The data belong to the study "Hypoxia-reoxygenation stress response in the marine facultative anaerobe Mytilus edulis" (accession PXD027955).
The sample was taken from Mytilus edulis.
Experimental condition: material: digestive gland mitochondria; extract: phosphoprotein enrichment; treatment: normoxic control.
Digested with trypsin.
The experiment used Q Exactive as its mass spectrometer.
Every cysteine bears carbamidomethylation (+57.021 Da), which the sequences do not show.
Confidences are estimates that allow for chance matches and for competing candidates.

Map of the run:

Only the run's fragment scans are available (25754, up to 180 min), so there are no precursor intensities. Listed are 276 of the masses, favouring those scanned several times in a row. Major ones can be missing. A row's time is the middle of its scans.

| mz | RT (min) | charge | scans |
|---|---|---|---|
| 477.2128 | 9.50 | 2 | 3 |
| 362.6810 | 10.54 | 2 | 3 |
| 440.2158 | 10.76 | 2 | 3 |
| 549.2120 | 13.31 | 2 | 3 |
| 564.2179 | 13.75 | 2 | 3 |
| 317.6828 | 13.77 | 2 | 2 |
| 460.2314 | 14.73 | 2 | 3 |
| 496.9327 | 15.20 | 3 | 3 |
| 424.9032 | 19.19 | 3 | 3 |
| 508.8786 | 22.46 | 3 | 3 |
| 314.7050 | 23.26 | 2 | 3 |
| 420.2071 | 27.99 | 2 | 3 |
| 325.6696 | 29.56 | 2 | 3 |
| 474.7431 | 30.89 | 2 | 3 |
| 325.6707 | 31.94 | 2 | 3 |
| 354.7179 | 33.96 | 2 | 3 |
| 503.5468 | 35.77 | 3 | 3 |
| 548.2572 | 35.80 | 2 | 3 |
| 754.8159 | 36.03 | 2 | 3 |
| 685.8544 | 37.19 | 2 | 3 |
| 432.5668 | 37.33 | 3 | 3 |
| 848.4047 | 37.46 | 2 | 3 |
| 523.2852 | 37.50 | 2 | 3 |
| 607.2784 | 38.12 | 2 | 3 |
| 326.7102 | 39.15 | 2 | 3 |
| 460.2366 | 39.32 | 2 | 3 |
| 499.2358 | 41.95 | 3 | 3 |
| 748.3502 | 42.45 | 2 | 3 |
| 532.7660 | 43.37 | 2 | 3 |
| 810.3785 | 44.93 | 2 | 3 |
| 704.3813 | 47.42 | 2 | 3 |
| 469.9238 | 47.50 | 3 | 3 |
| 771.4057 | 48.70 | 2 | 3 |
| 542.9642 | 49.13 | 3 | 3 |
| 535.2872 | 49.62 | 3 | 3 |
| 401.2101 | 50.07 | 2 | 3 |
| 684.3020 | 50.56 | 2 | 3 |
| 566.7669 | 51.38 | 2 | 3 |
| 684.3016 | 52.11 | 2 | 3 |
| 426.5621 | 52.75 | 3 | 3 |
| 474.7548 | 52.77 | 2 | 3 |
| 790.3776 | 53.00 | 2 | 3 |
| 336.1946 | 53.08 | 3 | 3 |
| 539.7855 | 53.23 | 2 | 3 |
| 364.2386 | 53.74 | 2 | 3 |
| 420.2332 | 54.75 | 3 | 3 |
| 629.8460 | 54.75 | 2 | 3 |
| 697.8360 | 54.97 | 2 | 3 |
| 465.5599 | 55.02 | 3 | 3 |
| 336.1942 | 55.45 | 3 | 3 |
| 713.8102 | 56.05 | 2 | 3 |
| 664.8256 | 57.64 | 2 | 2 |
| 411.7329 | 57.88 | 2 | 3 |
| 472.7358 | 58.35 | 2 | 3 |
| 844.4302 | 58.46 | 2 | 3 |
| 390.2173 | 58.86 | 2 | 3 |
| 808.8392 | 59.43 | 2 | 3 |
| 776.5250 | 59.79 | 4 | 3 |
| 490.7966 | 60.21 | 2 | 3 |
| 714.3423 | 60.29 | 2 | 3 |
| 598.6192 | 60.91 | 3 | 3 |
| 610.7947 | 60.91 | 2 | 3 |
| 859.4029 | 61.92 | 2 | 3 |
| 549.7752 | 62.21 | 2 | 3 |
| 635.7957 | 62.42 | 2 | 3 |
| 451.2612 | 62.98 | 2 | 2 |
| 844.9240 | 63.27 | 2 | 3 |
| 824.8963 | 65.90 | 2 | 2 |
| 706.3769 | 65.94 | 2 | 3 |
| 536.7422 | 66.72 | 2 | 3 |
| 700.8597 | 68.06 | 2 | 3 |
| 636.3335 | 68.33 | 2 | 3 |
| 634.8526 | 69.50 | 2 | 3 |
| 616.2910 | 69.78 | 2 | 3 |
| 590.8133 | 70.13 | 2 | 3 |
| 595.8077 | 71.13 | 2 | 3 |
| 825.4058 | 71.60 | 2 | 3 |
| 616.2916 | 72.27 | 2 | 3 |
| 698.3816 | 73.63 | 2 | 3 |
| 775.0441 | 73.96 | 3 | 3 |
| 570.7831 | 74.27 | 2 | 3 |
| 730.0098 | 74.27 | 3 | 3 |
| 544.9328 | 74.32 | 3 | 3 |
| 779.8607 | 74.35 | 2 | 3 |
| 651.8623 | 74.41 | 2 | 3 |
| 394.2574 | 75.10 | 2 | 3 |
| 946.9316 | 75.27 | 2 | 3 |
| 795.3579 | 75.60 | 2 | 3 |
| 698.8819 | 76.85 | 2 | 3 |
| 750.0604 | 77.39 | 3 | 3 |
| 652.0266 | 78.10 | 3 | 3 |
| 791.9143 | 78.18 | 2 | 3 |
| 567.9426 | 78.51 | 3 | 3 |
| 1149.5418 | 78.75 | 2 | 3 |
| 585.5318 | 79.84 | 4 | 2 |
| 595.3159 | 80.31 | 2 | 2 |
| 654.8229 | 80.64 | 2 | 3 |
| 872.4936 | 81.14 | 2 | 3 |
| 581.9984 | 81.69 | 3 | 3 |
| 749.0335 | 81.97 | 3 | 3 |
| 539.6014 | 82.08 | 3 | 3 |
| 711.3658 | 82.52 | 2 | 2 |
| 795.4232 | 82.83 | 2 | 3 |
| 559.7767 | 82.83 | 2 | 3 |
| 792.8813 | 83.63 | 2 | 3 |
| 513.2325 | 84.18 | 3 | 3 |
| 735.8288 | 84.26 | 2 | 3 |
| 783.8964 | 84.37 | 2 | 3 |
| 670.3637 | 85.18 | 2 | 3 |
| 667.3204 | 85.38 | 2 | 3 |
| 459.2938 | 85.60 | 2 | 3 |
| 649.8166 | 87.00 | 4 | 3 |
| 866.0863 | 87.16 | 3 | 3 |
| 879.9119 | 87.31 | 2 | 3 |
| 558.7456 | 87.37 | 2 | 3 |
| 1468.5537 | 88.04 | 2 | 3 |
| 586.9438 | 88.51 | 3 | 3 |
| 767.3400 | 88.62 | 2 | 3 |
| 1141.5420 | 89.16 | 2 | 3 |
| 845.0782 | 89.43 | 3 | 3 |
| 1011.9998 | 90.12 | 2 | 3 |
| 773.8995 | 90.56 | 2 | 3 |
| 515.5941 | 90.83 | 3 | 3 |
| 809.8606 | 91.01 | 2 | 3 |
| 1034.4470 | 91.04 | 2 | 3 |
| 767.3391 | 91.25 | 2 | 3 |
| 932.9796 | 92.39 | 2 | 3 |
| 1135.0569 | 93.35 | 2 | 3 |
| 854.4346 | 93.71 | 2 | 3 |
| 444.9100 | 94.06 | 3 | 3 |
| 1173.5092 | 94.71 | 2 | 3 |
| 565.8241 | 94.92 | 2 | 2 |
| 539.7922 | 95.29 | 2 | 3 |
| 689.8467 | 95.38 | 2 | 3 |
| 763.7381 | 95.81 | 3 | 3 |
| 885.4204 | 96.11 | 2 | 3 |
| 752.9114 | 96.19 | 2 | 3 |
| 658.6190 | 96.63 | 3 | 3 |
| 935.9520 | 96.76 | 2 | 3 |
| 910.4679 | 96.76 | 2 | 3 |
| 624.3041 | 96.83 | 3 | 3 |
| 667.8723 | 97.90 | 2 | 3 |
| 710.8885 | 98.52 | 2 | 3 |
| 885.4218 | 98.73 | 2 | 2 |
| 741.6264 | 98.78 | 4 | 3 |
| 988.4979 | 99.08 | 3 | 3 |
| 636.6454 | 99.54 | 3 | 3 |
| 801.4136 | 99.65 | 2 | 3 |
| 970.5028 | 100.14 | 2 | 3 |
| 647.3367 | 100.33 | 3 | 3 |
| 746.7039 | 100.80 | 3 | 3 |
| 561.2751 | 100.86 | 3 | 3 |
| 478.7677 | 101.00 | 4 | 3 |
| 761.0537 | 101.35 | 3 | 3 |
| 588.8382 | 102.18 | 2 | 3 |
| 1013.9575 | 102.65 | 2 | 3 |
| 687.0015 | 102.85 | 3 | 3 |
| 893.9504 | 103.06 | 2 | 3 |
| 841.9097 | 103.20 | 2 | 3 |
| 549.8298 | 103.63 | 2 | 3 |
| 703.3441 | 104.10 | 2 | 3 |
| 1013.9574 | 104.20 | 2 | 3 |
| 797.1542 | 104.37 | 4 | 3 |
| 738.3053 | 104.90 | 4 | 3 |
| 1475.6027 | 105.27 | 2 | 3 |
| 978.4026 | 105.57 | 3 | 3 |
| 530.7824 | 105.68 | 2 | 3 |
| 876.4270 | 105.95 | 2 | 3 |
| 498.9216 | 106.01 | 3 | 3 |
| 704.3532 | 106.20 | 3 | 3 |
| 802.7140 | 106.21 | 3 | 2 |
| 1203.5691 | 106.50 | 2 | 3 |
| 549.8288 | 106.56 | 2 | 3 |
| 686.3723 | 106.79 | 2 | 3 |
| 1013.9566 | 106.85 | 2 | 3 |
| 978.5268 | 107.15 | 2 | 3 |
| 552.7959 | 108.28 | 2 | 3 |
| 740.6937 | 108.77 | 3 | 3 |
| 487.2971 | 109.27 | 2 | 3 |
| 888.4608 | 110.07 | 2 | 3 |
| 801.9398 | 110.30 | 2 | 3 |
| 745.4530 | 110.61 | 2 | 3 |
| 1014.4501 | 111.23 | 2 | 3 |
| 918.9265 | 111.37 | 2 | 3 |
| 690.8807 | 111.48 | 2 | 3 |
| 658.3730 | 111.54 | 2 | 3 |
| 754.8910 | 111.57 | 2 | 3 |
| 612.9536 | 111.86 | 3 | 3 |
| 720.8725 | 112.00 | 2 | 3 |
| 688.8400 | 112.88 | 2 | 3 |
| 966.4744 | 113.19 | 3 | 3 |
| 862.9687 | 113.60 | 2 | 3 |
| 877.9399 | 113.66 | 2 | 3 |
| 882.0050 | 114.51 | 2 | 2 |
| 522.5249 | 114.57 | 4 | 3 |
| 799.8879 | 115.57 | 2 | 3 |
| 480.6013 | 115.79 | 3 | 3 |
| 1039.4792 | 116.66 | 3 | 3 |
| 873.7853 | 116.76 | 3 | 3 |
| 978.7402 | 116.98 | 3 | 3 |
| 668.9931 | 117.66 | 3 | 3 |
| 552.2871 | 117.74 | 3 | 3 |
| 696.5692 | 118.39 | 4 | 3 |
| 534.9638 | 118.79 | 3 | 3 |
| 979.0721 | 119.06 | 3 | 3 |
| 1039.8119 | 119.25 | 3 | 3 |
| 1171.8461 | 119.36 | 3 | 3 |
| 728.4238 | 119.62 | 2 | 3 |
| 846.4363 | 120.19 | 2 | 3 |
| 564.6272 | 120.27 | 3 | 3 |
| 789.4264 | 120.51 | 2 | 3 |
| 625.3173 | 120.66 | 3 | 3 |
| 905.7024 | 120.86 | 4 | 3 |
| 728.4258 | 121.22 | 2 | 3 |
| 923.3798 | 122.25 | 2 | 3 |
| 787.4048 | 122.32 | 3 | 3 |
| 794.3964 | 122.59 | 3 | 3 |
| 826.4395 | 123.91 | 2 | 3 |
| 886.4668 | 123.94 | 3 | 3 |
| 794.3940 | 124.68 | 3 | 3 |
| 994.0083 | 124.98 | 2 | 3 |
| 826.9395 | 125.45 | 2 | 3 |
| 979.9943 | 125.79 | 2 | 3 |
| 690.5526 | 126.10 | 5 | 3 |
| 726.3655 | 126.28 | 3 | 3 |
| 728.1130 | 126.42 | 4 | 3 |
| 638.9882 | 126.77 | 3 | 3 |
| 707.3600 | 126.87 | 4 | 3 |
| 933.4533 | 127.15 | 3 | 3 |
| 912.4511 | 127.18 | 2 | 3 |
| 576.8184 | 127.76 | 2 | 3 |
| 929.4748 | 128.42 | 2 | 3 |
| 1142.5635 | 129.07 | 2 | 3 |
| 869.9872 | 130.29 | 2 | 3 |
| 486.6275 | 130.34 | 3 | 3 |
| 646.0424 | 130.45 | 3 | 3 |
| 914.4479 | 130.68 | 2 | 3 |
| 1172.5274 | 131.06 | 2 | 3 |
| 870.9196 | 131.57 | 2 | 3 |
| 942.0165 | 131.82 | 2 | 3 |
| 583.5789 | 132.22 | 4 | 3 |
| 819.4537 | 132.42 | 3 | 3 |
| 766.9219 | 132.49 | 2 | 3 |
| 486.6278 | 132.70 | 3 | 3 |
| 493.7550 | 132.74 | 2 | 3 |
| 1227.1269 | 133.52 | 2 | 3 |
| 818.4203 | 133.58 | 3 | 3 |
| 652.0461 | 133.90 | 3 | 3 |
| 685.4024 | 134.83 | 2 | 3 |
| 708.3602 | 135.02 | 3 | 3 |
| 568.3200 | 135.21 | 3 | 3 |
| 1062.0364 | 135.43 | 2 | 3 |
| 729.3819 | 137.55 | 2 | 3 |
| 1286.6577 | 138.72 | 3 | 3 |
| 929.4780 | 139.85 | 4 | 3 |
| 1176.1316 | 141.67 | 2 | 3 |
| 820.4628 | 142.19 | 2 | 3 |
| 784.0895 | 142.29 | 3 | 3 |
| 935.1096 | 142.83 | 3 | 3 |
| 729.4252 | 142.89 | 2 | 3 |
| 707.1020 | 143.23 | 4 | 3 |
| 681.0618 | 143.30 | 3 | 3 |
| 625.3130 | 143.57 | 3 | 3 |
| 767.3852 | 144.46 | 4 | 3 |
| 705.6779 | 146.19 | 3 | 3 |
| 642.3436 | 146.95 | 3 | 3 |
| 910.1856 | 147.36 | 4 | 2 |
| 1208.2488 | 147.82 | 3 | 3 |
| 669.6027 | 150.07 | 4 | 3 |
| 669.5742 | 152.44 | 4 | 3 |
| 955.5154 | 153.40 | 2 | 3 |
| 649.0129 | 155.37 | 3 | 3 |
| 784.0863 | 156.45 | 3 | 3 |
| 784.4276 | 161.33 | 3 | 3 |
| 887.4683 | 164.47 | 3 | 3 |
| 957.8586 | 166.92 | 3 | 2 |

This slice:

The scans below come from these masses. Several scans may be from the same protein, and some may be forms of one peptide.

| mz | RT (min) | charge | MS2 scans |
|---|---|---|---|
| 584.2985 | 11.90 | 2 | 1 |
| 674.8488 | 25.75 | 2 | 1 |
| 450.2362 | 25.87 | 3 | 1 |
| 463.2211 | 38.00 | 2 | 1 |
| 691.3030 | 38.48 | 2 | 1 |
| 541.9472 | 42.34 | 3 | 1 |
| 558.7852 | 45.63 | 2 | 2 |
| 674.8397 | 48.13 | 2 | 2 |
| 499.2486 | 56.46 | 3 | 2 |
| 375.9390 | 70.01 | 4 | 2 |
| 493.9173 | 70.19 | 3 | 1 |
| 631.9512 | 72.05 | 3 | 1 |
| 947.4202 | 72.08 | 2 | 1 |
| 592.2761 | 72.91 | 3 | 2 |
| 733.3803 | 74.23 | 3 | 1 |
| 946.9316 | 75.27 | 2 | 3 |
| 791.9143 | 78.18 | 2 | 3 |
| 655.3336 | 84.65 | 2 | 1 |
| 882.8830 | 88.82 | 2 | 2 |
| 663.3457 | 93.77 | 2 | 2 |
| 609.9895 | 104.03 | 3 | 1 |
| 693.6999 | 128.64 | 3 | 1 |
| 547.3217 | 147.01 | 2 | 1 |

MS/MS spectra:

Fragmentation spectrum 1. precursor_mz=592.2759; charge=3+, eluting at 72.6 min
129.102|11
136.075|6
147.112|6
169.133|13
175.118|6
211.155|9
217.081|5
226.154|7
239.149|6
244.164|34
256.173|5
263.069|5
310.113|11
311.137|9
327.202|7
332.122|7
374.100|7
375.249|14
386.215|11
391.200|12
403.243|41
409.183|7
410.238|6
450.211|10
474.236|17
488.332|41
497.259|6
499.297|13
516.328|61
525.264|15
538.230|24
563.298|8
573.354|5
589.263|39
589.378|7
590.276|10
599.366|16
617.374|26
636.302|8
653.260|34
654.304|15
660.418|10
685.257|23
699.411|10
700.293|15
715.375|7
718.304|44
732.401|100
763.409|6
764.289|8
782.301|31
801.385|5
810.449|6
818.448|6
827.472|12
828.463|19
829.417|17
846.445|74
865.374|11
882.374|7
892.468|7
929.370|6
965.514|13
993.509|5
Interpretation: RVFITDNFEDM(ox)M(ox)PK, 99%
Protein: HSP90B (MEDL_30224, A0A8S3SEB5)
Marked peaks: 732.401 (b6+), 846.445 (b7+), 516.328 (b4+), 718.304 (y6-CH4SO+), 403.243 (b3+), 488.332 (a4+), 589.263 (y5-CH4SO+), 244.164 (y2+), 653.260 (y5+), 782.301 (y6+), 617.374 (b5+), 538.230 (y4+), 829.417 (b7-NH3+), 474.236 (y4-CH4SO+), 599.366 (b5-H2O+), 375.249 (a3+), 499.297 (b4-NH3+), 965.514 (a8+), 391.200 (y3+), 386.215 (b3-NH3+), 865.374 (y7-CH4SO+), 129.102 (y1-H2O+), 764.289 (y6-H2O+), 589.378 (a5+), 226.154 (y2-H2O+), 327.202 (y3-CH4SO+), 715.375 (b6-NH3+), 818.448 (a7+), 147.112 (y1+), 239.149 (b2-NH3+), 929.370 (y7+), 497.259 (b8++), 217.081 (internal TD), 256.173 (b2+), 263.069 (internal DM(ox)), 993.509 (b8+)

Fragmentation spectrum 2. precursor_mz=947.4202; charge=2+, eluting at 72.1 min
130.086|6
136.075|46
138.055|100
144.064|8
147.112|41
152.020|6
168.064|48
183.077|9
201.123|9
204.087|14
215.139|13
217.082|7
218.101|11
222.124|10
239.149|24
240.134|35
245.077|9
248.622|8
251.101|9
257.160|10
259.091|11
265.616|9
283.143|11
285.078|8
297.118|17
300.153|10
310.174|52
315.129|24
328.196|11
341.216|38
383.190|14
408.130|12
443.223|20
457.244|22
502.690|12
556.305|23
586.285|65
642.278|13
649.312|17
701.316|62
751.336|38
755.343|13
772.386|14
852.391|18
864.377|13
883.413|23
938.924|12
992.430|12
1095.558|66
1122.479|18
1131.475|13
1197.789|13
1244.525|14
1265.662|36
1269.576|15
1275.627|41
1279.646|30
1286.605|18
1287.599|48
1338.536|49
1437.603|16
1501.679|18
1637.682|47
Interpretation: KQADITDEEYN(deam)EFYK, 99%
Protein: HSP90B (MEDL_30224, A0A8S3SEB5)
Marked peaks: 586.285 (y4+), 701.316 (y5+), 310.174 (y2+), 1338.536 (y10+), 1637.682 (y13+), 136.075 (immonium Y), 147.112 (y1+), 240.134 (b2-NH3+), 315.129 (internal QAD), 239.149 (b2-H2O+), 883.413 (b8-H2O+), 556.305 (b5+), 457.244 (y3+), 443.223 (b4+), 1122.479 (y8+), 1437.603 (b12+), 772.386 (b7+), 755.343 (b7-NH3+), 864.377 (y6+), 215.139 (internal IT), 938.924 (parent-NH3++), 259.091 (internal EE), 328.196 (b3+), 257.160 (b2+), 300.153 (internal ADI), 245.077 (internal DE), 217.082 (internal TD), 130.086 (y1-NH3+)

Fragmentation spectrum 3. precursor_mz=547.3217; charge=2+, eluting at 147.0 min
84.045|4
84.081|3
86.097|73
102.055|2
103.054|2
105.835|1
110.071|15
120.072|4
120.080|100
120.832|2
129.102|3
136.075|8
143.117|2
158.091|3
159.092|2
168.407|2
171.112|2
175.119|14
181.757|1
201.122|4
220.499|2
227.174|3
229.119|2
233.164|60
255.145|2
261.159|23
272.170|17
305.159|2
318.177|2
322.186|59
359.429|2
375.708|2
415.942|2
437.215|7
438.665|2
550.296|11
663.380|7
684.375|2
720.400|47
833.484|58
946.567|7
Interpretation: FLLGLLDFR, 99%
Protein: DOCK9_10_11 (MEDL_69289, A0A8S3VSX7)
Marked peaks: 120.080 (immonium F), 86.097 (immonium L/I), 233.164 (a2+), 322.186 (y2+), 833.484 (y7+), 720.400 (y6+), 261.159 (b2+), 175.119 (y1+), 550.296 (y4+), 437.215 (y3+), 663.380 (y5+), 946.567 (y8+), 201.122 (internal LD-CO), 158.091 (y1-NH3+), 227.174 (internal LL), 305.159 (y2-NH3+), 143.117 (internal LG-CO), 171.112 (internal LG), 229.119 (internal LD)

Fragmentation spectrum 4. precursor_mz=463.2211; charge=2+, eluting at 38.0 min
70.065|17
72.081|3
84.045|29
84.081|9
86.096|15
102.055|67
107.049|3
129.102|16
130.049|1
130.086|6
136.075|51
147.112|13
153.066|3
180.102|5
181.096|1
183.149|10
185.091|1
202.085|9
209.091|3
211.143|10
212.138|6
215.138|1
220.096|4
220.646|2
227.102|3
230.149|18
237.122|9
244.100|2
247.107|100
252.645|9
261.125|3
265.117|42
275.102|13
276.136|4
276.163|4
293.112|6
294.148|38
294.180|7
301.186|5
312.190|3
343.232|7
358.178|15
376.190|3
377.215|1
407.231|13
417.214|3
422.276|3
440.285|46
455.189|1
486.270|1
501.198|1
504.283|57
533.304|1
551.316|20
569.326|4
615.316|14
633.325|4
Interpretation: EYEPLM(ox)K, 99%
Protein: HSP90B (MEDL_30224, A0A8S3SEB5)
Marked peaks: 102.055 (a1+), 504.283 (y4+), 136.075 (immonium Y), 440.285 (y4-CH4SO+), 265.117 (a2+), 294.148 (y2+), 84.045 (immonium E-H2O), 230.149 (y2-CH4SO+), 70.065 (immonium P), 129.102 (y1-H2O+), 358.178 (internal PLM(ox)), 86.096 (immonium L/I), 615.316 (y5-H2O+), 147.112 (y1+), 407.231 (y3+), 275.102 (b2-H2O+), 211.143 (internal PL), 183.149 (internal PL-CO), 84.081 (immonium K-NH3), 252.645 (y4++), 343.232 (y3-CH4SO+), 130.086 (y1-NH3+), 293.112 (b2+), 569.326 (y5-CH4SO+), 276.136 (y2-H2O+), 633.325 (y5+), 209.091 (internal EP-H2O), 261.125 (internal LM(ox)), 227.102 (internal EP), 220.646 (y4-CH4SO++), 486.270 (y4-H2O+), 501.198 (b4-H2O+)

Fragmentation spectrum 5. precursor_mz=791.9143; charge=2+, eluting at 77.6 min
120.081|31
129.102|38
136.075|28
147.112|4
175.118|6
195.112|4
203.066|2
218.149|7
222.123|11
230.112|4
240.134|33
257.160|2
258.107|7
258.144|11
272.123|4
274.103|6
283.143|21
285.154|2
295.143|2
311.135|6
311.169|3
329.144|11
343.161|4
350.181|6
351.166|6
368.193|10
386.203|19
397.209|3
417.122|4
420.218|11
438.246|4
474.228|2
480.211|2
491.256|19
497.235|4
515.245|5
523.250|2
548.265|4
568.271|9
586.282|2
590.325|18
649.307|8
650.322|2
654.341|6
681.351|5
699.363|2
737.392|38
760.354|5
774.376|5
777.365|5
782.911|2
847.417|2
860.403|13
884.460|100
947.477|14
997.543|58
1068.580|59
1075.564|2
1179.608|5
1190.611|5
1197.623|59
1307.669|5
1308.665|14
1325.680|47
Interpretation: EKQEAIFFVAGTSR, 99%
Protein: HSP90B (MEDL_30224, A0A8S3SEB5)
Marked peaks: 884.460 (y8+), 1068.580 (y10+), 1197.623 (y11+), 997.543 (y9+), 1325.680 (y12+), 737.392 (y7+), 240.134 (b2-H2O+), 120.081 (immonium F), 491.256 (y5+), 386.203 (b3+), 590.325 (y6+), 1308.665 (y12-NH3+), 329.144 (internal QEA), 420.218 (y4+), 258.144 (b2+), 368.193 (b3-H2O+), 568.271 (b5-H2O+), 258.107 (internal QE), 311.135 (internal QEA-H2O), 175.118 (y1+), 654.341 (y12-H2O++), 1307.669 (y12-H2O+), 515.245 (b4+), 1179.608 (y11-H2O+), 681.351 (b6-H2O+), 497.235 (b4-H2O+), 230.112 (internal AGT), 257.160 (internal KQ), 295.143 (internal FF), 782.911 (parent-H2O++), 586.282 (b5+), 474.228 (y5-NH3+), 699.363 (b6+)

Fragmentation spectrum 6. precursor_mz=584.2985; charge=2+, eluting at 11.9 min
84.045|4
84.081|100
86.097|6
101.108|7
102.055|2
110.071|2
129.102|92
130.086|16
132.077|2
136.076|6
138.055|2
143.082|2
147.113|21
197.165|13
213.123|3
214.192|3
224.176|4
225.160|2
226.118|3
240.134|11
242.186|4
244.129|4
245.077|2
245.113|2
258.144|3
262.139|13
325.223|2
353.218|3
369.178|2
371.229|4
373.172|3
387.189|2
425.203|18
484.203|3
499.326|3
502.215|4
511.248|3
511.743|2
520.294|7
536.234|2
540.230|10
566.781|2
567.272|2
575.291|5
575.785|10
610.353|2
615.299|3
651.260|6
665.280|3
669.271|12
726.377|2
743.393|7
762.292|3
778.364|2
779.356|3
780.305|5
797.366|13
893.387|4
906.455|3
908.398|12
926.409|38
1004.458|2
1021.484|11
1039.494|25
Interpretation: KIEKEDYDK, 99%
Protein: HSP90B (MEDL_30224, A0A8S3SEB5)
Marked peaks: 84.081 (immonium K-NH3), 129.102 (y1-H2O+), 926.409 (y7+), 1039.494 (y8+), 147.113 (y1+), 425.203 (y3+), 130.086 (y1-NH3+), 797.366 (y6+), 262.139 (y2+), 908.398 (y7-H2O+), 669.271 (y5+), 1021.484 (b8+), 240.134 (internal EK-H2O), 575.785 (parent-NH3++), 540.230 (y4+), 743.393 (b6+), 101.108 (a1+), 136.076 (immonium Y), 651.260 (y5-H2O+), 86.097 (immonium L/I), 575.291 (parent-H2O++), 371.229 (b3+), 502.215 (internal EKED), 224.176 (b2-H2O+), 244.129 (y2-H2O+), 242.186 (b2+), 84.045 (immonium E-H2O), 258.144 (internal EK), 353.218 (b3-H2O+), 214.192 (a2+), 499.326 (b4+), 511.248 (b8++), 373.172 (internal KED), 779.356 (y6-H2O+), 906.455 (b7+), 610.353 (b5-H2O+), 102.055 (immonium E), 225.160 (b2-NH3+), 245.113 (y2-NH3+), 245.077 (internal ED), 369.178 (internal EKE-H2O), 536.234 (internal KEDY), 1004.458 (b8-NH3+), 387.189 (internal EKE)

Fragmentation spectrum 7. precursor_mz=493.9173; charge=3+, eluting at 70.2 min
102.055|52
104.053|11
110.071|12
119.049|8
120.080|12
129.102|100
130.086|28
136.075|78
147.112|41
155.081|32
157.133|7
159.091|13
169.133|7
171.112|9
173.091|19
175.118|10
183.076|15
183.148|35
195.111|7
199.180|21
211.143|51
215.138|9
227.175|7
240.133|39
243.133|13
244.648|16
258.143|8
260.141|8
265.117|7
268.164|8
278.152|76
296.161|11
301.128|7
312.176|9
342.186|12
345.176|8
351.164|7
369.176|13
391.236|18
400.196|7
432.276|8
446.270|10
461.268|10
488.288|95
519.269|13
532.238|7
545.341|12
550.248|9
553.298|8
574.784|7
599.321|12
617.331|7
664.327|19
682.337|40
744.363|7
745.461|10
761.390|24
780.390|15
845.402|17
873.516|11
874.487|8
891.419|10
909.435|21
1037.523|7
Interpretation: EALEKEYEPLMK, 99%
Protein: HSP90B (MEDL_30224, A0A8S3SEB5)
Marked peaks: 129.102 (y1-H2O+), 488.288 (y4+), 136.075 (immonium Y), 278.152 (y2+), 102.055 (a1+), 211.143 (internal PL), 147.112 (y1+), 682.337 (b6-H2O+), 240.133 (internal EK-H2O), 183.148 (internal PL-CO), 130.086 (y1-NH3+), 909.435 (y7+), 173.091 (a2+), 391.236 (y3+), 845.402 (b7-H2O+), 244.648 (y4++), 183.076 (b2-H2O+), 780.390 (y6+), 243.133 (internal LE), 519.269 (y8++), 599.321 (y5-H2O+), 342.186 (internal PLM), 296.161 (b3-H2O+), 104.053 (immonium M), 891.419 (y7-H2O+), 215.138 (internal LE-CO), 550.248 (internal EKEY), 258.143 (internal EK), 553.298 (b5-H2O+), 260.141 (y2-H2O+), 617.331 (y5+), 574.784 (y9-H2O++), 1037.523 (y8+)

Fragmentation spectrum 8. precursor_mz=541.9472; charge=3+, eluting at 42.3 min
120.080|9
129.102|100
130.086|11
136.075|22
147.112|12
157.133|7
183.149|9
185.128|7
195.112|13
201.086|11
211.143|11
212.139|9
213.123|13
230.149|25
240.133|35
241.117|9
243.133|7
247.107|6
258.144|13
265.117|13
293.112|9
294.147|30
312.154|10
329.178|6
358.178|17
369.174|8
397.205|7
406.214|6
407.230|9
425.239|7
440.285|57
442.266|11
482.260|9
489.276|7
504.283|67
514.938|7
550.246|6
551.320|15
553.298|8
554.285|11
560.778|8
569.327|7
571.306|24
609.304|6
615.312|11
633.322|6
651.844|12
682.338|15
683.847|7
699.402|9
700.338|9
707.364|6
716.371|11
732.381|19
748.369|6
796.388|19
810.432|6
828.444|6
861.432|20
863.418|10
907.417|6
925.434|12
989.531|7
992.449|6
Relative to scan 4, this peptide measures about 698.39 Da heavier. The peaks in common include scan 4's y1+, y2+, y3+, y4+ and y5+.
Interpretation: KEALEKEYEPLM(ox)K, 99%
Protein: HSP90B (MEDL_30224, A0A8S3SEB5)
Marked peaks: 129.102 (y1-H2O+), 504.283 (y4+), 440.285 (y4-CH4SO+), 240.133 (b2-H2O+), 294.147 (y2+), 230.149 (a2+), 571.306 (b5+), 136.075 (immonium Y), 861.432 (y7-CH4SO+), 796.388 (y6+), 358.178 (internal PLM(ox)), 213.123 (b4-NH3++), 258.144 (b2+), 265.117 (internal EY-CO), 651.844 (y11-CH4SO++), 147.112 (y1+), 925.434 (y7+), 201.086 (internal EA), 615.312 (y5-H2O+), 211.143 (internal PL), 716.371 (y12-CH4SO++), 130.086 (y1-NH3+), 554.285 (b5-NH3+), 442.266 (b4+), 312.154 (b3-NH3+), 241.117 (b2-NH3+), 407.230 (y3+), 699.402 (b6+), 183.149 (internal PL-CO), 293.112 (internal EY), 560.778 (b9++), 553.298 (b5-H2O+), 989.531 (y8-CH4SO+), 185.128 (internal AL), 683.847 (y11++), 569.327 (y5-CH4SO+), 425.239 (b4-NH3+), 243.133 (internal LE), 157.133 (internal AL-CO), 609.304 (b10++), 810.432 (b7-H2O+), 550.246 (internal EKEY), 907.417 (y7-H2O+), 406.214 (b7-NH3++), 329.178 (b3+), 828.444 (b7+), 633.322 (y5+), 748.369 (y12++)

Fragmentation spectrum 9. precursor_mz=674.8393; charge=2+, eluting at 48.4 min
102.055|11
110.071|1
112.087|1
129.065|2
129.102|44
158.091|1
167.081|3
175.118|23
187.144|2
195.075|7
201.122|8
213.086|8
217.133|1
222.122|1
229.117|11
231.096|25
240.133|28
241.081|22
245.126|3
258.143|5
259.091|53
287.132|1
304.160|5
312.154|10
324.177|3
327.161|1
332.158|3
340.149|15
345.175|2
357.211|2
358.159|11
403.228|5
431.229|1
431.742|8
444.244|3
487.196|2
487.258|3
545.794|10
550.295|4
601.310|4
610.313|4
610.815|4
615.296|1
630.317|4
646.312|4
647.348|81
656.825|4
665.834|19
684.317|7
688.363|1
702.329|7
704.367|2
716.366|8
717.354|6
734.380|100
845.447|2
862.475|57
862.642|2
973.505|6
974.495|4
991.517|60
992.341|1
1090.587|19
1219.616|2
Interpretation: EEVEKSPFVER, 99%
Protein: HSP90B (MEDL_30224, A0A8S3SEB5)
Marked peaks: 734.380 (y6+), 647.348 (y5+), 991.517 (y8+), 862.475 (y7+), 259.091 (b2+), 240.133 (internal EK-H2O), 231.096 (a2+), 175.118 (y1+), 241.081 (b2-H2O+), 665.834 (parent-H2O++), 1090.587 (y9+), 340.149 (b3-H2O+), 229.117 (internal EV), 102.055 (a1+), 358.159 (b3+), 545.794 (y9++), 201.122 (internal EV-CO), 431.742 (y7++), 716.366 (y6-H2O+), 684.317 (b6-H2O+), 702.329 (b6+), 973.505 (y8-H2O+), 717.354 (y6-NH3+), 304.160 (y2+), 258.143 (internal EK), 403.228 (y3+), 550.295 (y4+), 630.317 (y5-NH3+), 601.310 (y10-H2O++), 974.495 (y8-NH3+), 610.815 (y10++ iso1), 610.313 (y10++), 487.258 (y8-H2O++), 324.177 (y5++), 245.126 (internal PF), 332.158 (internal SPF), 444.244 (internal VEKS), 487.196 (b4+), 357.211 (internal VEK), 845.447 (y7-NH3+), 345.175 (internal EKS), 1219.616 (y10+), 217.133 (internal PF-CO), 112.087 (immonium R-NH3), 615.296 (b5+), 431.229 (internal SPFV), 287.132 (y2-NH3+), 158.091 (y1-NH3+)

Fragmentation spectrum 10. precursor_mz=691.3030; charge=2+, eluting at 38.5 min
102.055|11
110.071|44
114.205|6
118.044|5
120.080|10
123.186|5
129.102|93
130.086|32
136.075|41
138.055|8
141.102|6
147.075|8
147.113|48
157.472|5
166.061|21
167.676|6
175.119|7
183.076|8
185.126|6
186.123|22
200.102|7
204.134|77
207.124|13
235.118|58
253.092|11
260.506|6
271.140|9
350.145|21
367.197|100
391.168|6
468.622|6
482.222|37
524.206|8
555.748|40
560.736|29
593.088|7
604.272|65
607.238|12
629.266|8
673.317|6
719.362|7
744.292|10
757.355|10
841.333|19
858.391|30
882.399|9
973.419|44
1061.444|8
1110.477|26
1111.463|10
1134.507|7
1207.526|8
Interpretation: SSPHDTFQN(deam)YGK, 98%
Protein: HSP90B (MEDL_30224, A0A8S3SEB5)
Marked peaks: 367.197 (y3+), 129.102 (y1-H2O+), 204.134 (y2+), 604.272 (y10++), 235.118 (internal PH), 147.113 (y1+), 973.419 (y8+), 110.071 (immonium H), 136.075 (immonium Y), 555.748 (y9++), 482.222 (y4+), 130.086 (y1-NH3+), 858.391 (y7+), 1110.477 (y9+), 186.123 (y2-H2O+), 350.145 (internal PHD), 207.124 (internal PH-CO), 607.238 (b6-H2O+), 253.092 (internal HD), 120.080 (immonium F), 757.355 (y6+), 1207.526 (y10+), 147.075 (a2+), 524.206 (b5+), 391.168 (b4-H2O+)

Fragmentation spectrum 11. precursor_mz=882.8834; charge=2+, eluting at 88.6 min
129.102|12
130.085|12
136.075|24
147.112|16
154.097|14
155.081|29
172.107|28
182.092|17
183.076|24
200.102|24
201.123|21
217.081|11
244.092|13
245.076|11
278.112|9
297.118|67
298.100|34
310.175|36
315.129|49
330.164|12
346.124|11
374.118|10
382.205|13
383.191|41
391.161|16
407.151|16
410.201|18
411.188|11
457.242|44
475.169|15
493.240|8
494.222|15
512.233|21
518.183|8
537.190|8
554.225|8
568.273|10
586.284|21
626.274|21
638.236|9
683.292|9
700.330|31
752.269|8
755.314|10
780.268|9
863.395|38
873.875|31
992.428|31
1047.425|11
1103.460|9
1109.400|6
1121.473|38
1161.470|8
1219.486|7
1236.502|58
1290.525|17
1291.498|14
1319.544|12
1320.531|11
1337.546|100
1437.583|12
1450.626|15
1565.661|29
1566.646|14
Compared with scan 2, this peptide measures about 129.07 Da lighter. Recurring here: that scan's y1+, y2+, y3+ and y4+.
Interpretation: QADITDEEYNEFYK, 99%
Protein: HSP90B (MEDL_30224, A0A8S3SEB5)
Marked peaks: 1337.546 (y10+), 297.118 (b3-H2O+), 1236.502 (y9+), 315.129 (b3+), 457.242 (y3+), 863.395 (y6+), 1121.473 (y8+), 310.175 (y2+), 298.100 (b3-NH3+), 992.428 (y7+), 873.875 (parent-H2O++), 700.330 (y5+), 1565.661 (y12+), 172.107 (a2+), 136.075 (immonium Y), 183.076 (b2-NH3+), 200.102 (b2+), 586.284 (y4+), 626.274 (b6-H2O+), 512.233 (b5-NH3+), 410.201 (b4-H2O+), 182.092 (b2-H2O+), 391.161 (internal NEF), 147.112 (y1+), 407.151 (internal EYN), 1450.626 (y11+), 1291.498 (b11-NH3+), 244.092 (internal NE), 129.102 (y1-H2O+), 1437.583 (b12-H2O+), 330.164 (internal DIT), 130.085 (y1-NH3+), 1319.544 (y10-H2O+), 411.188 (b4-NH3+), 1320.531 (y10-NH3+), 346.124 (internal TDE), 245.076 (internal DE), 1047.425 (b9-H2O+), 217.081 (internal TD), 568.273 (y4-H2O+), 374.118 (internal DEE), 755.314 (b7-H2O+), 278.112 (internal YN), 1103.460 (y8-H2O+), 554.225 (internal YNEF), 1161.470 (b10-H2O+)

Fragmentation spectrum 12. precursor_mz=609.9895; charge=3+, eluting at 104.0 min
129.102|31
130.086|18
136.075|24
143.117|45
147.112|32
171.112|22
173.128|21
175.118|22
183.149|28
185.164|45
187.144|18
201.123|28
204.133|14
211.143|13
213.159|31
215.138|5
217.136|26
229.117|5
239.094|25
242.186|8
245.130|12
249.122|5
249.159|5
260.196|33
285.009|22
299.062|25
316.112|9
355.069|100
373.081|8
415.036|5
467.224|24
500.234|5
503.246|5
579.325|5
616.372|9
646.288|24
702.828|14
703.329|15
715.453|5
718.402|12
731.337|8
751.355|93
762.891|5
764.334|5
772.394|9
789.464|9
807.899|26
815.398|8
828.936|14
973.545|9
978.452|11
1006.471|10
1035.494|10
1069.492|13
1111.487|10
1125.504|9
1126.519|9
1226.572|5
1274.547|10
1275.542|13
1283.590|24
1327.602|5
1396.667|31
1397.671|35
Interpretation: LVIPIYEFNRDYER at M+1, 99%
Protein: DOCK9_10_11 (MEDL_69289, A0A8S3VSX7)
Marked peaks: 751.355 (y11++), 185.164 (a2+), 213.159 (b2+), 807.899 (y12++), 646.288 (y9++), 467.224 (y3+), 136.075 (immonium Y), 175.118 (y1+), 703.329 (y10++ iso1), 702.828 (y10++), 1275.542 (y9-NH3+ iso1), 1274.547 (y9-NH3+), 503.246 (internal PIYE), 500.234 (y7++)

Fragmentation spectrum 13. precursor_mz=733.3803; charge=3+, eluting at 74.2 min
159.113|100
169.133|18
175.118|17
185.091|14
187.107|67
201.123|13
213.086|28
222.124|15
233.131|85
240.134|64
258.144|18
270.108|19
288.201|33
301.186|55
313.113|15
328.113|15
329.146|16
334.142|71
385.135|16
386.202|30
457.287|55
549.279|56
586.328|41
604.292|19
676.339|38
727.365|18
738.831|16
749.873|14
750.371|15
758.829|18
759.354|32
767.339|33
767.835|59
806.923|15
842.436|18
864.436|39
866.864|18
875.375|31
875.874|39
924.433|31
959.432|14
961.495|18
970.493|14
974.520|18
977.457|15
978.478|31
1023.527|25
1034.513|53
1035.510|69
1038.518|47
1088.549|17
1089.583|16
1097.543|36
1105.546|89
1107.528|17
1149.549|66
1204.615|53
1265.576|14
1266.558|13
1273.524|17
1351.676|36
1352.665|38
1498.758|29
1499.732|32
Interpretation: EKQEAIFFVAGTSREEVEK at M+1, 90%
Protein: HSP90B (MEDL_30224, A0A8S3SEB5)
Marked peaks: 1105.546 (y10+), 1035.510 (y9+ iso1), 240.134 (b2-H2O+), 1034.513 (y9+), 1204.615 (y11+), 676.339 (y12++), 1351.676 (y12+), 386.202 (b3+), 1498.758 (y13+), 961.495 (b17++), 727.365 (parent-NH3+++), 258.144 (b2+), 329.146 (internal QEA), 750.371 (y13++ iso1), 970.493 (y17++), 749.873 (y13++), 185.091 (b3-NH3++)

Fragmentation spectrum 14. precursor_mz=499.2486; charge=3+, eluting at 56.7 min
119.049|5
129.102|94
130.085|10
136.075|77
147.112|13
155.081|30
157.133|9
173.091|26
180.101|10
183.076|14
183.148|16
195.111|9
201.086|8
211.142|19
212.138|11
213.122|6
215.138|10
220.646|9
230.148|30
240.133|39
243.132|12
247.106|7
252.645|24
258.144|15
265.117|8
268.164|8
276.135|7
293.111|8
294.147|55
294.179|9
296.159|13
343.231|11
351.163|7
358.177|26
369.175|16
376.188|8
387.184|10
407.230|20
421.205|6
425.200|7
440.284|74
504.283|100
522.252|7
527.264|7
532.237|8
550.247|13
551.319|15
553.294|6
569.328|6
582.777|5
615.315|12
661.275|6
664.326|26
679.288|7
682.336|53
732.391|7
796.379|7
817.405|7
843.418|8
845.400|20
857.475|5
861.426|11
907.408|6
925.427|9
Compared with scan 7, this peptide measures about 15.99 Da heavier. Recurring here: scan 7's y1+. Shifted by that mass, divided by the ion's charge: that scan's y2+ to 294.147, y3+ to 407.230, y4+ to 504.283, y4++ to 252.645, y6+ to 796.379.
Interpretation: EALEKEYEPLM(ox)K, 99%
Protein: HSP90B (MEDL_30224, A0A8S3SEB5)
Marked peaks: 504.283 (y4+), 129.102 (y1-H2O+), 136.075 (immonium Y), 440.284 (y4-CH4SO+), 294.147 (y2+), 682.336 (b6-H2O+), 240.133 (internal EK-H2O), 230.148 (y2-CH4SO+), 358.177 (internal PLM(ox)), 173.091 (a2+), 252.645 (y4++), 407.230 (y3+), 845.400 (b7-H2O+), 211.142 (internal PL), 183.148 (internal PL-CO), 369.175 (internal EKE-H2O), 258.144 (internal EK), 183.076 (b2-H2O+), 296.159 (b3-H2O+), 147.112 (y1+), 550.247 (internal EKEY), 243.132 (internal LE), 615.315 (y5-H2O+), 343.231 (y3-CH4SO+), 861.426 (y7-CH4SO+), 387.184 (internal EKE), 130.085 (y1-NH3+), 215.138 (internal LE-CO), 220.646 (y4-CH4SO++), 925.427 (y7+), 293.111 (internal EY), 201.086 (b2+), 265.117 (internal EY-CO), 732.391 (y6-CH4SO+), 527.264 (y8++), 796.379 (y6+), 276.135 (y2-H2O+), 425.200 (b4-H2O+), 421.205 (internal KEY), 569.328 (y5-CH4SO+), 553.294 (b5-H2O+), 582.777 (y9-H2O++)

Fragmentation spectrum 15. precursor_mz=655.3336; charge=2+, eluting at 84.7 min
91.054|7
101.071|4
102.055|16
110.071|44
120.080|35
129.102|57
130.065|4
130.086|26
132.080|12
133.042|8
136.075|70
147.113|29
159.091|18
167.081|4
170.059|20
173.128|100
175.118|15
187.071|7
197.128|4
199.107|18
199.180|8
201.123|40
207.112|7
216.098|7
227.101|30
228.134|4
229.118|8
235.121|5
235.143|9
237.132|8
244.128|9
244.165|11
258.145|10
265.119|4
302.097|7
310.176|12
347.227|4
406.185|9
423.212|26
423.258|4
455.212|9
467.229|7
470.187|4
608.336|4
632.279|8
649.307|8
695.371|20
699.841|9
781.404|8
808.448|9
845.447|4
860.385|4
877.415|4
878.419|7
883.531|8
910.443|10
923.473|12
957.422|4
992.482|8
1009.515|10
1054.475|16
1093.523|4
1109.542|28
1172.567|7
Interpretation: SLGEDISFNTVK, 99%
Protein: DOCK9_10_11 (MEDL_69289, A0A8S3VSX7)
Marked peaks: 173.128 (a2+), 129.102 (y1-H2O+), 201.123 (b2+), 120.080 (immonium F), 147.113 (y1+), 1109.542 (y10+), 130.086 (y1-NH3+), 695.371 (y6+), 102.055 (immonium E), 923.473 (y8+), 258.145 (b3+), 808.448 (y7+), 302.097 (internal GED), 347.227 (y3+), 608.336 (y5+)

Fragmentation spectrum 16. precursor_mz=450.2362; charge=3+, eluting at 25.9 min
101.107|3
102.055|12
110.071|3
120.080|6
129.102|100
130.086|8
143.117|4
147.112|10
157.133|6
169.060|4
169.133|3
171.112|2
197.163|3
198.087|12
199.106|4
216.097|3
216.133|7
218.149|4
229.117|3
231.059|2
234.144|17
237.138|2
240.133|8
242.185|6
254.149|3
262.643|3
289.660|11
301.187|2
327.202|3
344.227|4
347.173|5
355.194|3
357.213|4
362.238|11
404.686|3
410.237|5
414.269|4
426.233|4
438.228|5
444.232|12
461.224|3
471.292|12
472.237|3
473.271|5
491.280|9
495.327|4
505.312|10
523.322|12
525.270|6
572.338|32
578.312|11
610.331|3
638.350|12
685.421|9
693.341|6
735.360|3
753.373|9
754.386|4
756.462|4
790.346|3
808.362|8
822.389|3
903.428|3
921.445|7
Interpretation: EGLKLDDSEKSK, 99%
Protein: HSP90B (MEDL_30224, A0A8S3SEB5)
Marked peaks: 129.102 (y1-H2O+), 234.144 (y2+), 444.232 (parent-H2O+++), 102.055 (a1+), 523.322 (b5-H2O+), 638.350 (b6-H2O+), 289.660 (y5++), 362.238 (y3+), 578.312 (y5+), 147.112 (y1+), 753.373 (b7-H2O+), 491.280 (y4+), 808.362 (y7+), 130.086 (y1-NH3+), 216.133 (y2-H2O+), 921.445 (y8+), 525.270 (y9++), 242.185 (internal LK), 693.341 (y6+), 473.271 (y4-H2O+), 410.237 (b4-H2O+), 347.173 (y6++), 357.213 (internal KLD), 143.117 (internal GL-CO), 344.227 (y3-H2O+), 169.060 (b2-H2O+), 229.117 (internal LD), 404.686 (y7++), 101.107 (immonium K), 472.237 (internal KLDD), 610.331 (y11++), 461.224 (y8++), 171.112 (internal GL), 231.059 (internal DD), 237.138 (y4-H2O++)

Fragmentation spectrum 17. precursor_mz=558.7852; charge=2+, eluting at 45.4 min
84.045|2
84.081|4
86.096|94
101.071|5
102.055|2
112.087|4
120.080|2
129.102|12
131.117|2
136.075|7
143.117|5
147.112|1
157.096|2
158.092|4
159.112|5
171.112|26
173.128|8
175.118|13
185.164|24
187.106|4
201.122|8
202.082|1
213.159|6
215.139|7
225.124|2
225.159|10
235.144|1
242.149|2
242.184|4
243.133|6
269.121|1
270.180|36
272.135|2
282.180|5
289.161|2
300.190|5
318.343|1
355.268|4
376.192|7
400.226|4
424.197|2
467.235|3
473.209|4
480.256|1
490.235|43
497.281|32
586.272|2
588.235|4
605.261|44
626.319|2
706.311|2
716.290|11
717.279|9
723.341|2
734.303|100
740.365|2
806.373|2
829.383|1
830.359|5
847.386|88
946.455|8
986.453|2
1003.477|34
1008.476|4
Interpretation: LGVIEDNSNR, 99%
Protein: HSP90B (MEDL_30224, A0A8S3SEB5)
Marked peaks: 734.303 (y6+), 86.096 (immonium L/I), 847.386 (y7+), 605.261 (y5+), 490.235 (y4+), 270.180 (b3+), 1003.477 (y9+), 171.112 (b2+), 185.164 (internal VI-CO), 175.118 (y1+), 129.102 (internal GV-CO), 716.290 (y6-H2O+), 717.279 (y6-NH3+), 946.455 (y8+), 376.192 (y3+), 215.139 (internal IE-CO), 213.159 (internal VI), 243.133 (internal IE), 143.117 (a2+), 830.359 (y7-NH3+), 473.209 (y4-NH3+), 112.087 (immonium R-NH3), 242.184 (a3+), 588.235 (y5-NH3+), 158.092 (y1-NH3+), 424.197 (y7++), 84.045 (immonium E-H2O), 272.135 (y2-NH3+), 157.096 (internal GV), 289.161 (y2+), 986.453 (y9-NH3+), 225.124 (internal IE-H2O), 102.055 (immonium E), 202.082 (internal NS), 829.383 (y7-H2O+)

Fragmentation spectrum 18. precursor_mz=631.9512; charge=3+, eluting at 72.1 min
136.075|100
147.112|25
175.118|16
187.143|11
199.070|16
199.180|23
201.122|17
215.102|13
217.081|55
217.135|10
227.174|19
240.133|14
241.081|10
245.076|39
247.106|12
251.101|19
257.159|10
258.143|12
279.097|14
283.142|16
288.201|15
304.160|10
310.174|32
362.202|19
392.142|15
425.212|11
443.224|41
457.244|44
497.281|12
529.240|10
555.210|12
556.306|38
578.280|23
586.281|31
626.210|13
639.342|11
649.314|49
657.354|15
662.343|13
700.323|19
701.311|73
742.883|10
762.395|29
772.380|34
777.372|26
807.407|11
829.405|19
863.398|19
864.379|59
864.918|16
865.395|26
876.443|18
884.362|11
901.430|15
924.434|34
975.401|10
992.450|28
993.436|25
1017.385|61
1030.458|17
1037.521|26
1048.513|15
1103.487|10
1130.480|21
The same neutral mass as scan 2, at another charge and at about the same time. The peaks in common include that scan's b5+, b7+, y1+, y2+, y3+, y4+, y5+ and y6+.
Interpretation: KQADITDEEYN(deam)EFYK, 98%
Protein: HSP90B (MEDL_30224, A0A8S3SEB5)
Marked peaks: 136.075 (immonium Y), 701.311 (y5+), 864.379 (y6+), 217.081 (internal TD), 457.244 (y3+), 443.224 (b4+), 245.076 (internal DE), 556.306 (b5+), 772.380 (b7+), 310.174 (y2+), 586.281 (y4+), 147.112 (y1+), 251.101 (internal YN(deam)-CO), 1030.458 (b9+), 199.070 (internal TD-H2O), 392.142 (internal N(deam)EF), 901.430 (b8+), 657.354 (b6+), 240.133 (b2-NH3+), 279.097 (internal YN(deam)), 555.210 (internal YN(deam)EF), 639.342 (b6-H2O+), 425.212 (b4-H2O+), 257.159 (b2+), 975.401 (y7-H2O+)

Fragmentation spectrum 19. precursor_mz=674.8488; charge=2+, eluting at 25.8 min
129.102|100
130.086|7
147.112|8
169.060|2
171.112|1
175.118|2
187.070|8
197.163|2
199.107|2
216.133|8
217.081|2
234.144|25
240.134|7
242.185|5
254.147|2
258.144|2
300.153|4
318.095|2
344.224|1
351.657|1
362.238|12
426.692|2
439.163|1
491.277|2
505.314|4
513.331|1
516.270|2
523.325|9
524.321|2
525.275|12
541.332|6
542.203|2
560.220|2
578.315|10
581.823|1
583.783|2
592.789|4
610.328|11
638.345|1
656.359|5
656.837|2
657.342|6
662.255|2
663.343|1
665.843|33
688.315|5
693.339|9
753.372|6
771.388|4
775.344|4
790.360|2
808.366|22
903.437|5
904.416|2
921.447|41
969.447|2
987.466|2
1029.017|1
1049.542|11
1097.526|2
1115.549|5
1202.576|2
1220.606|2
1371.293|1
The same neutral mass as scan 16, in a different charge state and at about the same time. Shared peaks include that scan's y3+, y4+, y5+, y6+, y7+, y8+, y9++ and y11++.
Interpretation: EGLKLDDSEKSK, 99%
Protein: HSP90B (MEDL_30224, A0A8S3SEB5)
Marked peaks: 129.102 (y1-H2O+), 921.447 (y8+), 665.843 (parent-H2O++), 234.144 (y2+), 808.366 (y7+), 525.275 (y9++), 362.238 (y3+), 1049.542 (y9+), 610.328 (y11++), 578.315 (y5+), 523.325 (b5-H2O+), 693.339 (y6+), 187.070 (b2+), 147.112 (y1+), 216.133 (y2-H2O+), 130.086 (y1-NH3+), 240.134 (internal EK-H2O), 541.332 (b5+), 753.372 (b7-H2O+), 242.185 (internal LK), 656.359 (b6+), 1115.549 (b10+), 903.437 (y8-H2O+), 771.388 (b7+), 592.789 (b11-H2O++), 300.153 (b3+), 987.466 (b9+), 516.270 (y9-H2O++), 169.060 (b2-H2O+), 969.447 (b9-H2O+), 217.081 (internal SE), 1202.576 (b11+), 790.360 (y7-H2O+), 258.144 (internal EK), 318.095 (internal DDS), 904.416 (y8-NH3+), 491.277 (y4+), 344.224 (y3-H2O+), 638.345 (b6-H2O+), 171.112 (internal GL), 581.823 (y10++)

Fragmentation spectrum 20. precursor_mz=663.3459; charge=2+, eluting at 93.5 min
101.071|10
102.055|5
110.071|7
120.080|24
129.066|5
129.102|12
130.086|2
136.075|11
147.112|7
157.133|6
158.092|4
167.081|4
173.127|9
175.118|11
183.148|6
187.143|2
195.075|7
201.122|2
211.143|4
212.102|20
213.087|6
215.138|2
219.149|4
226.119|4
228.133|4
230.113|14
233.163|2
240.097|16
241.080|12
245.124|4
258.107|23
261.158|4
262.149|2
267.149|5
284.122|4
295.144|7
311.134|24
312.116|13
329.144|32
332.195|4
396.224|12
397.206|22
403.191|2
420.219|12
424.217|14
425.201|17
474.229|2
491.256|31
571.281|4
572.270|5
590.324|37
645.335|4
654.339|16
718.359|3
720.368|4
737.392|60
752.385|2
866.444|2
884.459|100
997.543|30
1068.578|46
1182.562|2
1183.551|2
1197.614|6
Relative to scan 5, the neutral mass is about 257.14 Da lighter. Recurring here: scan 5's y4+, y5+, y6+, y7+, y8+, y9+, y10+ and y11+. Shifted by that mass: that scan's b4+ to 258.107 (b2+ here), b5+ to 329.144 (b3+ here).
Interpretation: QEAIFFVAGTSR, 99%
Protein: HSP90B (MEDL_30224, A0A8S3SEB5)
Marked peaks: 884.459 (y8+), 737.392 (y7+), 1068.578 (y10+), 590.324 (y6+), 329.144 (b3+), 491.256 (y5+), 997.543 (y9+), 311.134 (b3-H2O+), 120.080 (immonium F), 258.107 (b2+), 425.201 (b4-NH3+), 240.097 (b2-H2O+), 654.339 (parent-H2O++), 424.217 (b4-H2O+), 230.113 (a2+), 312.116 (b3-NH3+), 420.219 (y4+), 241.080 (b2-NH3+), 175.118 (y1+), 101.071 (a1+), 295.144 (internal FF), 1197.614 (y11+), 572.270 (b5-NH3+), 102.055 (immonium E), 129.066 (internal AG), 267.149 (internal FF-CO), 245.124 (y2-NH3+), 228.133 (internal VAG), 571.281 (b5-H2O+), 720.368 (y7-NH3+), 261.158 (internal IF), 332.195 (internal AIF), 158.092 (y1-NH3+), 718.359 (b6-H2O+), 233.163 (internal IF-CO), 866.444 (y8-H2O+), 474.229 (y5-NH3+), 262.149 (y2+), 403.191 (y4-NH3+)

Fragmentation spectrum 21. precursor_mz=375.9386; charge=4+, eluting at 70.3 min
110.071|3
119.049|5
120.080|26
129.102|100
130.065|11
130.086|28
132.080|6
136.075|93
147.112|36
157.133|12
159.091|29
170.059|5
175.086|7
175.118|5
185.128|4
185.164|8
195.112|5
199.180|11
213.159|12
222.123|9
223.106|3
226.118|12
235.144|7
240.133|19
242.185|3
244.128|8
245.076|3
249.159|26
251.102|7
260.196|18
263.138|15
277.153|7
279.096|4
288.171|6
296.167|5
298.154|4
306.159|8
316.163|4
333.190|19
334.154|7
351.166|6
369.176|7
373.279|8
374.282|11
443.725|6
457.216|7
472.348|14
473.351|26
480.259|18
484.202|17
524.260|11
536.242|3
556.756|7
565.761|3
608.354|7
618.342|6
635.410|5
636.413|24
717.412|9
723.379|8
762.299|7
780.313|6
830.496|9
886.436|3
Interpretation: IEKEDYDKFWK, 99%
Protein: HSP90B (MEDL_30224, A0A8S3SEB5)
Marked peaks: 129.102 (y1-H2O+), 136.075 (immonium Y), 147.112 (y1+), 159.091 (immonium W), 130.086 (y1-NH3+), 120.080 (immonium F), 333.190 (y2+), 480.259 (y3+), 723.379 (y5+), 608.354 (y4+), 556.756 (y8-H2O++), 443.725 (y6++), 296.167 (y4-NH3++), 316.163 (y2-NH3+), 565.761 (y8++), 886.436 (y6+)

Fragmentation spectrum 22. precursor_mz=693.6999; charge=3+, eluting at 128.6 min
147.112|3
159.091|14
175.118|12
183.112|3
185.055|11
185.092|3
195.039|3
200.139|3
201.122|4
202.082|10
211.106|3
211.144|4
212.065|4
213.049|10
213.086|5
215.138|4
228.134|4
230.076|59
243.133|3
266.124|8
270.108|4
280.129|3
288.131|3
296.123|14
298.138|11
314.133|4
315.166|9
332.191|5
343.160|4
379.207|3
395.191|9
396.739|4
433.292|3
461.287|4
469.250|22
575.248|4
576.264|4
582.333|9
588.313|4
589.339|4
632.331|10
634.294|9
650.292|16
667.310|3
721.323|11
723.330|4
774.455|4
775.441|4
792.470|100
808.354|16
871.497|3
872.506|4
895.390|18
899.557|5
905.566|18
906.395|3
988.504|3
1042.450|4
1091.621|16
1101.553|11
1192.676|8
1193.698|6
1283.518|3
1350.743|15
Interpretation: DNIESAVGTTWLPLLHQGK, 99%
Protein: DOCK9_10_11 (MEDL_69289, A0A8S3VSX7)
Marked peaks: 792.470 (y7+), 230.076 (b2+), 469.250 (y4+), 1091.621 (y9+), 1350.743 (y12+), 159.091 (immonium W), 202.082 (a2+), 213.049 (b2-NH3+), 582.333 (y5+), 315.166 (a3+), 266.124 (internal HQ), 1192.676 (y10+), 332.191 (y3+), 589.339 (internal PLLHQ), 461.287 (internal PLLH), 211.144 (internal LP), 215.138 (internal IE-CO), 396.739 (y7++), 775.441 (y7-NH3+), 343.160 (b3+), 228.134 (internal NI), 212.065 (b2-H2O+), 243.133 (internal IE), 147.112 (y1+), 288.131 (internal TW), 200.139 (internal NI-CO), 379.207 (internal LHQ)

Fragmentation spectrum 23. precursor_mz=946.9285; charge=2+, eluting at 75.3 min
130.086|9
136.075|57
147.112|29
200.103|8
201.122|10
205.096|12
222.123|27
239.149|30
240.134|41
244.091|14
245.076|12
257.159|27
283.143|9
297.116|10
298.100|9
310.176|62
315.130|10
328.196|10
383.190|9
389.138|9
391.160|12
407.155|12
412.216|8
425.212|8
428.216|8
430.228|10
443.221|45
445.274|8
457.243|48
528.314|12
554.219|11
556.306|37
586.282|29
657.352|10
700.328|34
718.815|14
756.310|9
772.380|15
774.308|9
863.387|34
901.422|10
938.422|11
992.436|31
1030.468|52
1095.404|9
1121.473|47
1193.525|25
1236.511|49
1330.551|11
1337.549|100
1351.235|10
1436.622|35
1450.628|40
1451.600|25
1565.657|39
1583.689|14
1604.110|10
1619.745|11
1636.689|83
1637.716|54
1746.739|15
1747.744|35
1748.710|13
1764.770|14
Against scan 2, this peptide measures about 0.98 Da lighter. The peaks in common include that scan's b3+, b4+, b5+, b7+, y1+, y2+, y3+ and y4+. Moved by the same mass: scan 2's b12+ to 1436.622, y5+ to 700.328, y6+ to 863.387, y8+ to 1121.473, y10+ to 1337.549.
Interpretation: KQADITDEEYNEFYK, 99%
Protein: HSP90B (MEDL_30224, A0A8S3SEB5)
Marked peaks: 1337.549 (y10+), 1636.689 (y13+), 310.176 (y2+), 136.075 (immonium Y), 1030.468 (b9+), 1236.511 (y9+), 457.243 (y3+), 1121.473 (y8+), 443.221 (b4+), 240.134 (b2-NH3+), 1450.628 (y11+), 1565.657 (y12+), 556.306 (b5+), 1747.744 (y14-NH3+), 1436.622 (b12+), 863.387 (y6+), 700.328 (y5+), 992.436 (y7+), 239.149 (b2-H2O+), 586.282 (y4+), 147.112 (y1+), 257.159 (b2+), 1193.525 (b10+), 1746.739 (b14+), 772.380 (b7+), 244.091 (internal NE), 718.815 (b12++), 1583.689 (b13+), 1764.770 (y14+), 528.314 (a5+), 245.076 (internal DE), 407.155 (internal EYN), 391.160 (internal NEF), 554.219 (internal YNEF), 938.422 (parent-NH3++), 657.352 (b6+), 328.196 (b3+), 315.130 (internal QAD), 901.422 (b8+), 130.086 (y1-NH3+), 200.103 (internal QA), 425.212 (b4-H2O+)

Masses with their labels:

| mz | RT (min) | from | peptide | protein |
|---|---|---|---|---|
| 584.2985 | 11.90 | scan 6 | KIEKEDYDK | HSP90B (A0A8S3SEB5) |
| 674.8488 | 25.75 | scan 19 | EGLKLDDSEKSK | HSP90B (A0A8S3SEB5) |
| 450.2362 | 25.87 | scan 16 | EGLKLDDSEKSK | HSP90B (A0A8S3SEB5) |
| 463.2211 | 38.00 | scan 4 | EYEPLM(ox)K | HSP90B (A0A8S3SEB5) |
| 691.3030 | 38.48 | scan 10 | SSPHDTFQN(deam)YGK | HSP90B (A0A8S3SEB5) |
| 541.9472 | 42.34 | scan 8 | KEALEKEYEPLM(ox)K | HSP90B (A0A8S3SEB5) |
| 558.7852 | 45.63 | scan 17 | LGVIEDNSNR | HSP90B (A0A8S3SEB5) |
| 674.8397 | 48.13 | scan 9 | EEVEKSPFVER | HSP90B (A0A8S3SEB5) |
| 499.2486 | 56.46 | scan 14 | EALEKEYEPLM(ox)K | HSP90B (A0A8S3SEB5) |
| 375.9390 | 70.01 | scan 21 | IEKEDYDKFWK | HSP90B (A0A8S3SEB5) |
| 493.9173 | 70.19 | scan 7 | EALEKEYEPLMK | HSP90B (A0A8S3SEB5) |
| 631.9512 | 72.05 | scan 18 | KQADITDEEYN(deam)EFYK | HSP90B (A0A8S3SEB5) |
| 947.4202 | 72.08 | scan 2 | KQADITDEEYN(deam)EFYK | HSP90B (A0A8S3SEB5) |
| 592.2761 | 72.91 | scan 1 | RVFITDNFEDM(ox)M(ox)PK | HSP90B (A0A8S3SEB5) |
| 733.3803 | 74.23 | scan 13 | EKQEAIFFVAGTSREEVEK at M+1 | HSP90B (A0A8S3SEB5) |
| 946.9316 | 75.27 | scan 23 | KQADITDEEYNEFYK | HSP90B (A0A8S3SEB5) |
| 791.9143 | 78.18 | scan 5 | EKQEAIFFVAGTSR | HSP90B (A0A8S3SEB5) |
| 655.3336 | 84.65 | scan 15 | SLGEDISFNTVK | DOCK9_10_11 (A0A8S3VSX7) |
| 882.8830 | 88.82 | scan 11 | QADITDEEYNEFYK | HSP90B (A0A8S3SEB5) |
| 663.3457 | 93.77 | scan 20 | QEAIFFVAGTSR | HSP90B (A0A8S3SEB5) |
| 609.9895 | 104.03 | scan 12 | LVIPIYEFNRDYER at M+1 | DOCK9_10_11 (A0A8S3VSX7) |
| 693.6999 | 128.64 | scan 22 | DNIESAVGTTWLPLLHQGK | DOCK9_10_11 (A0A8S3VSX7) |
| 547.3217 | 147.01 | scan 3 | FLLGLLDFR | DOCK9_10_11 (A0A8S3VSX7) |

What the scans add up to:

- Scans 1, 2, 4, 5, 6, 7, 8, 9, 10, 11, 13, 14, 16, 17, 18, 19, 20, 21 and 23: 15 peptides of HSP90B (MEDL_30224, A0A8S3SEB5). These scans cover residues 11-25, 57-68, 79-92, 138-149, 157-166, 196-220, 257-268 and 271-283 of its 430 residues.
- Scans 3, 12, 15 and 22: 4 peptides of DOCK9_10_11 (MEDL_69289, A0A8S3VSX7). These scans cover residues 365-373, 720-738, 853-864 and 1702-1715 of its 2043 residues.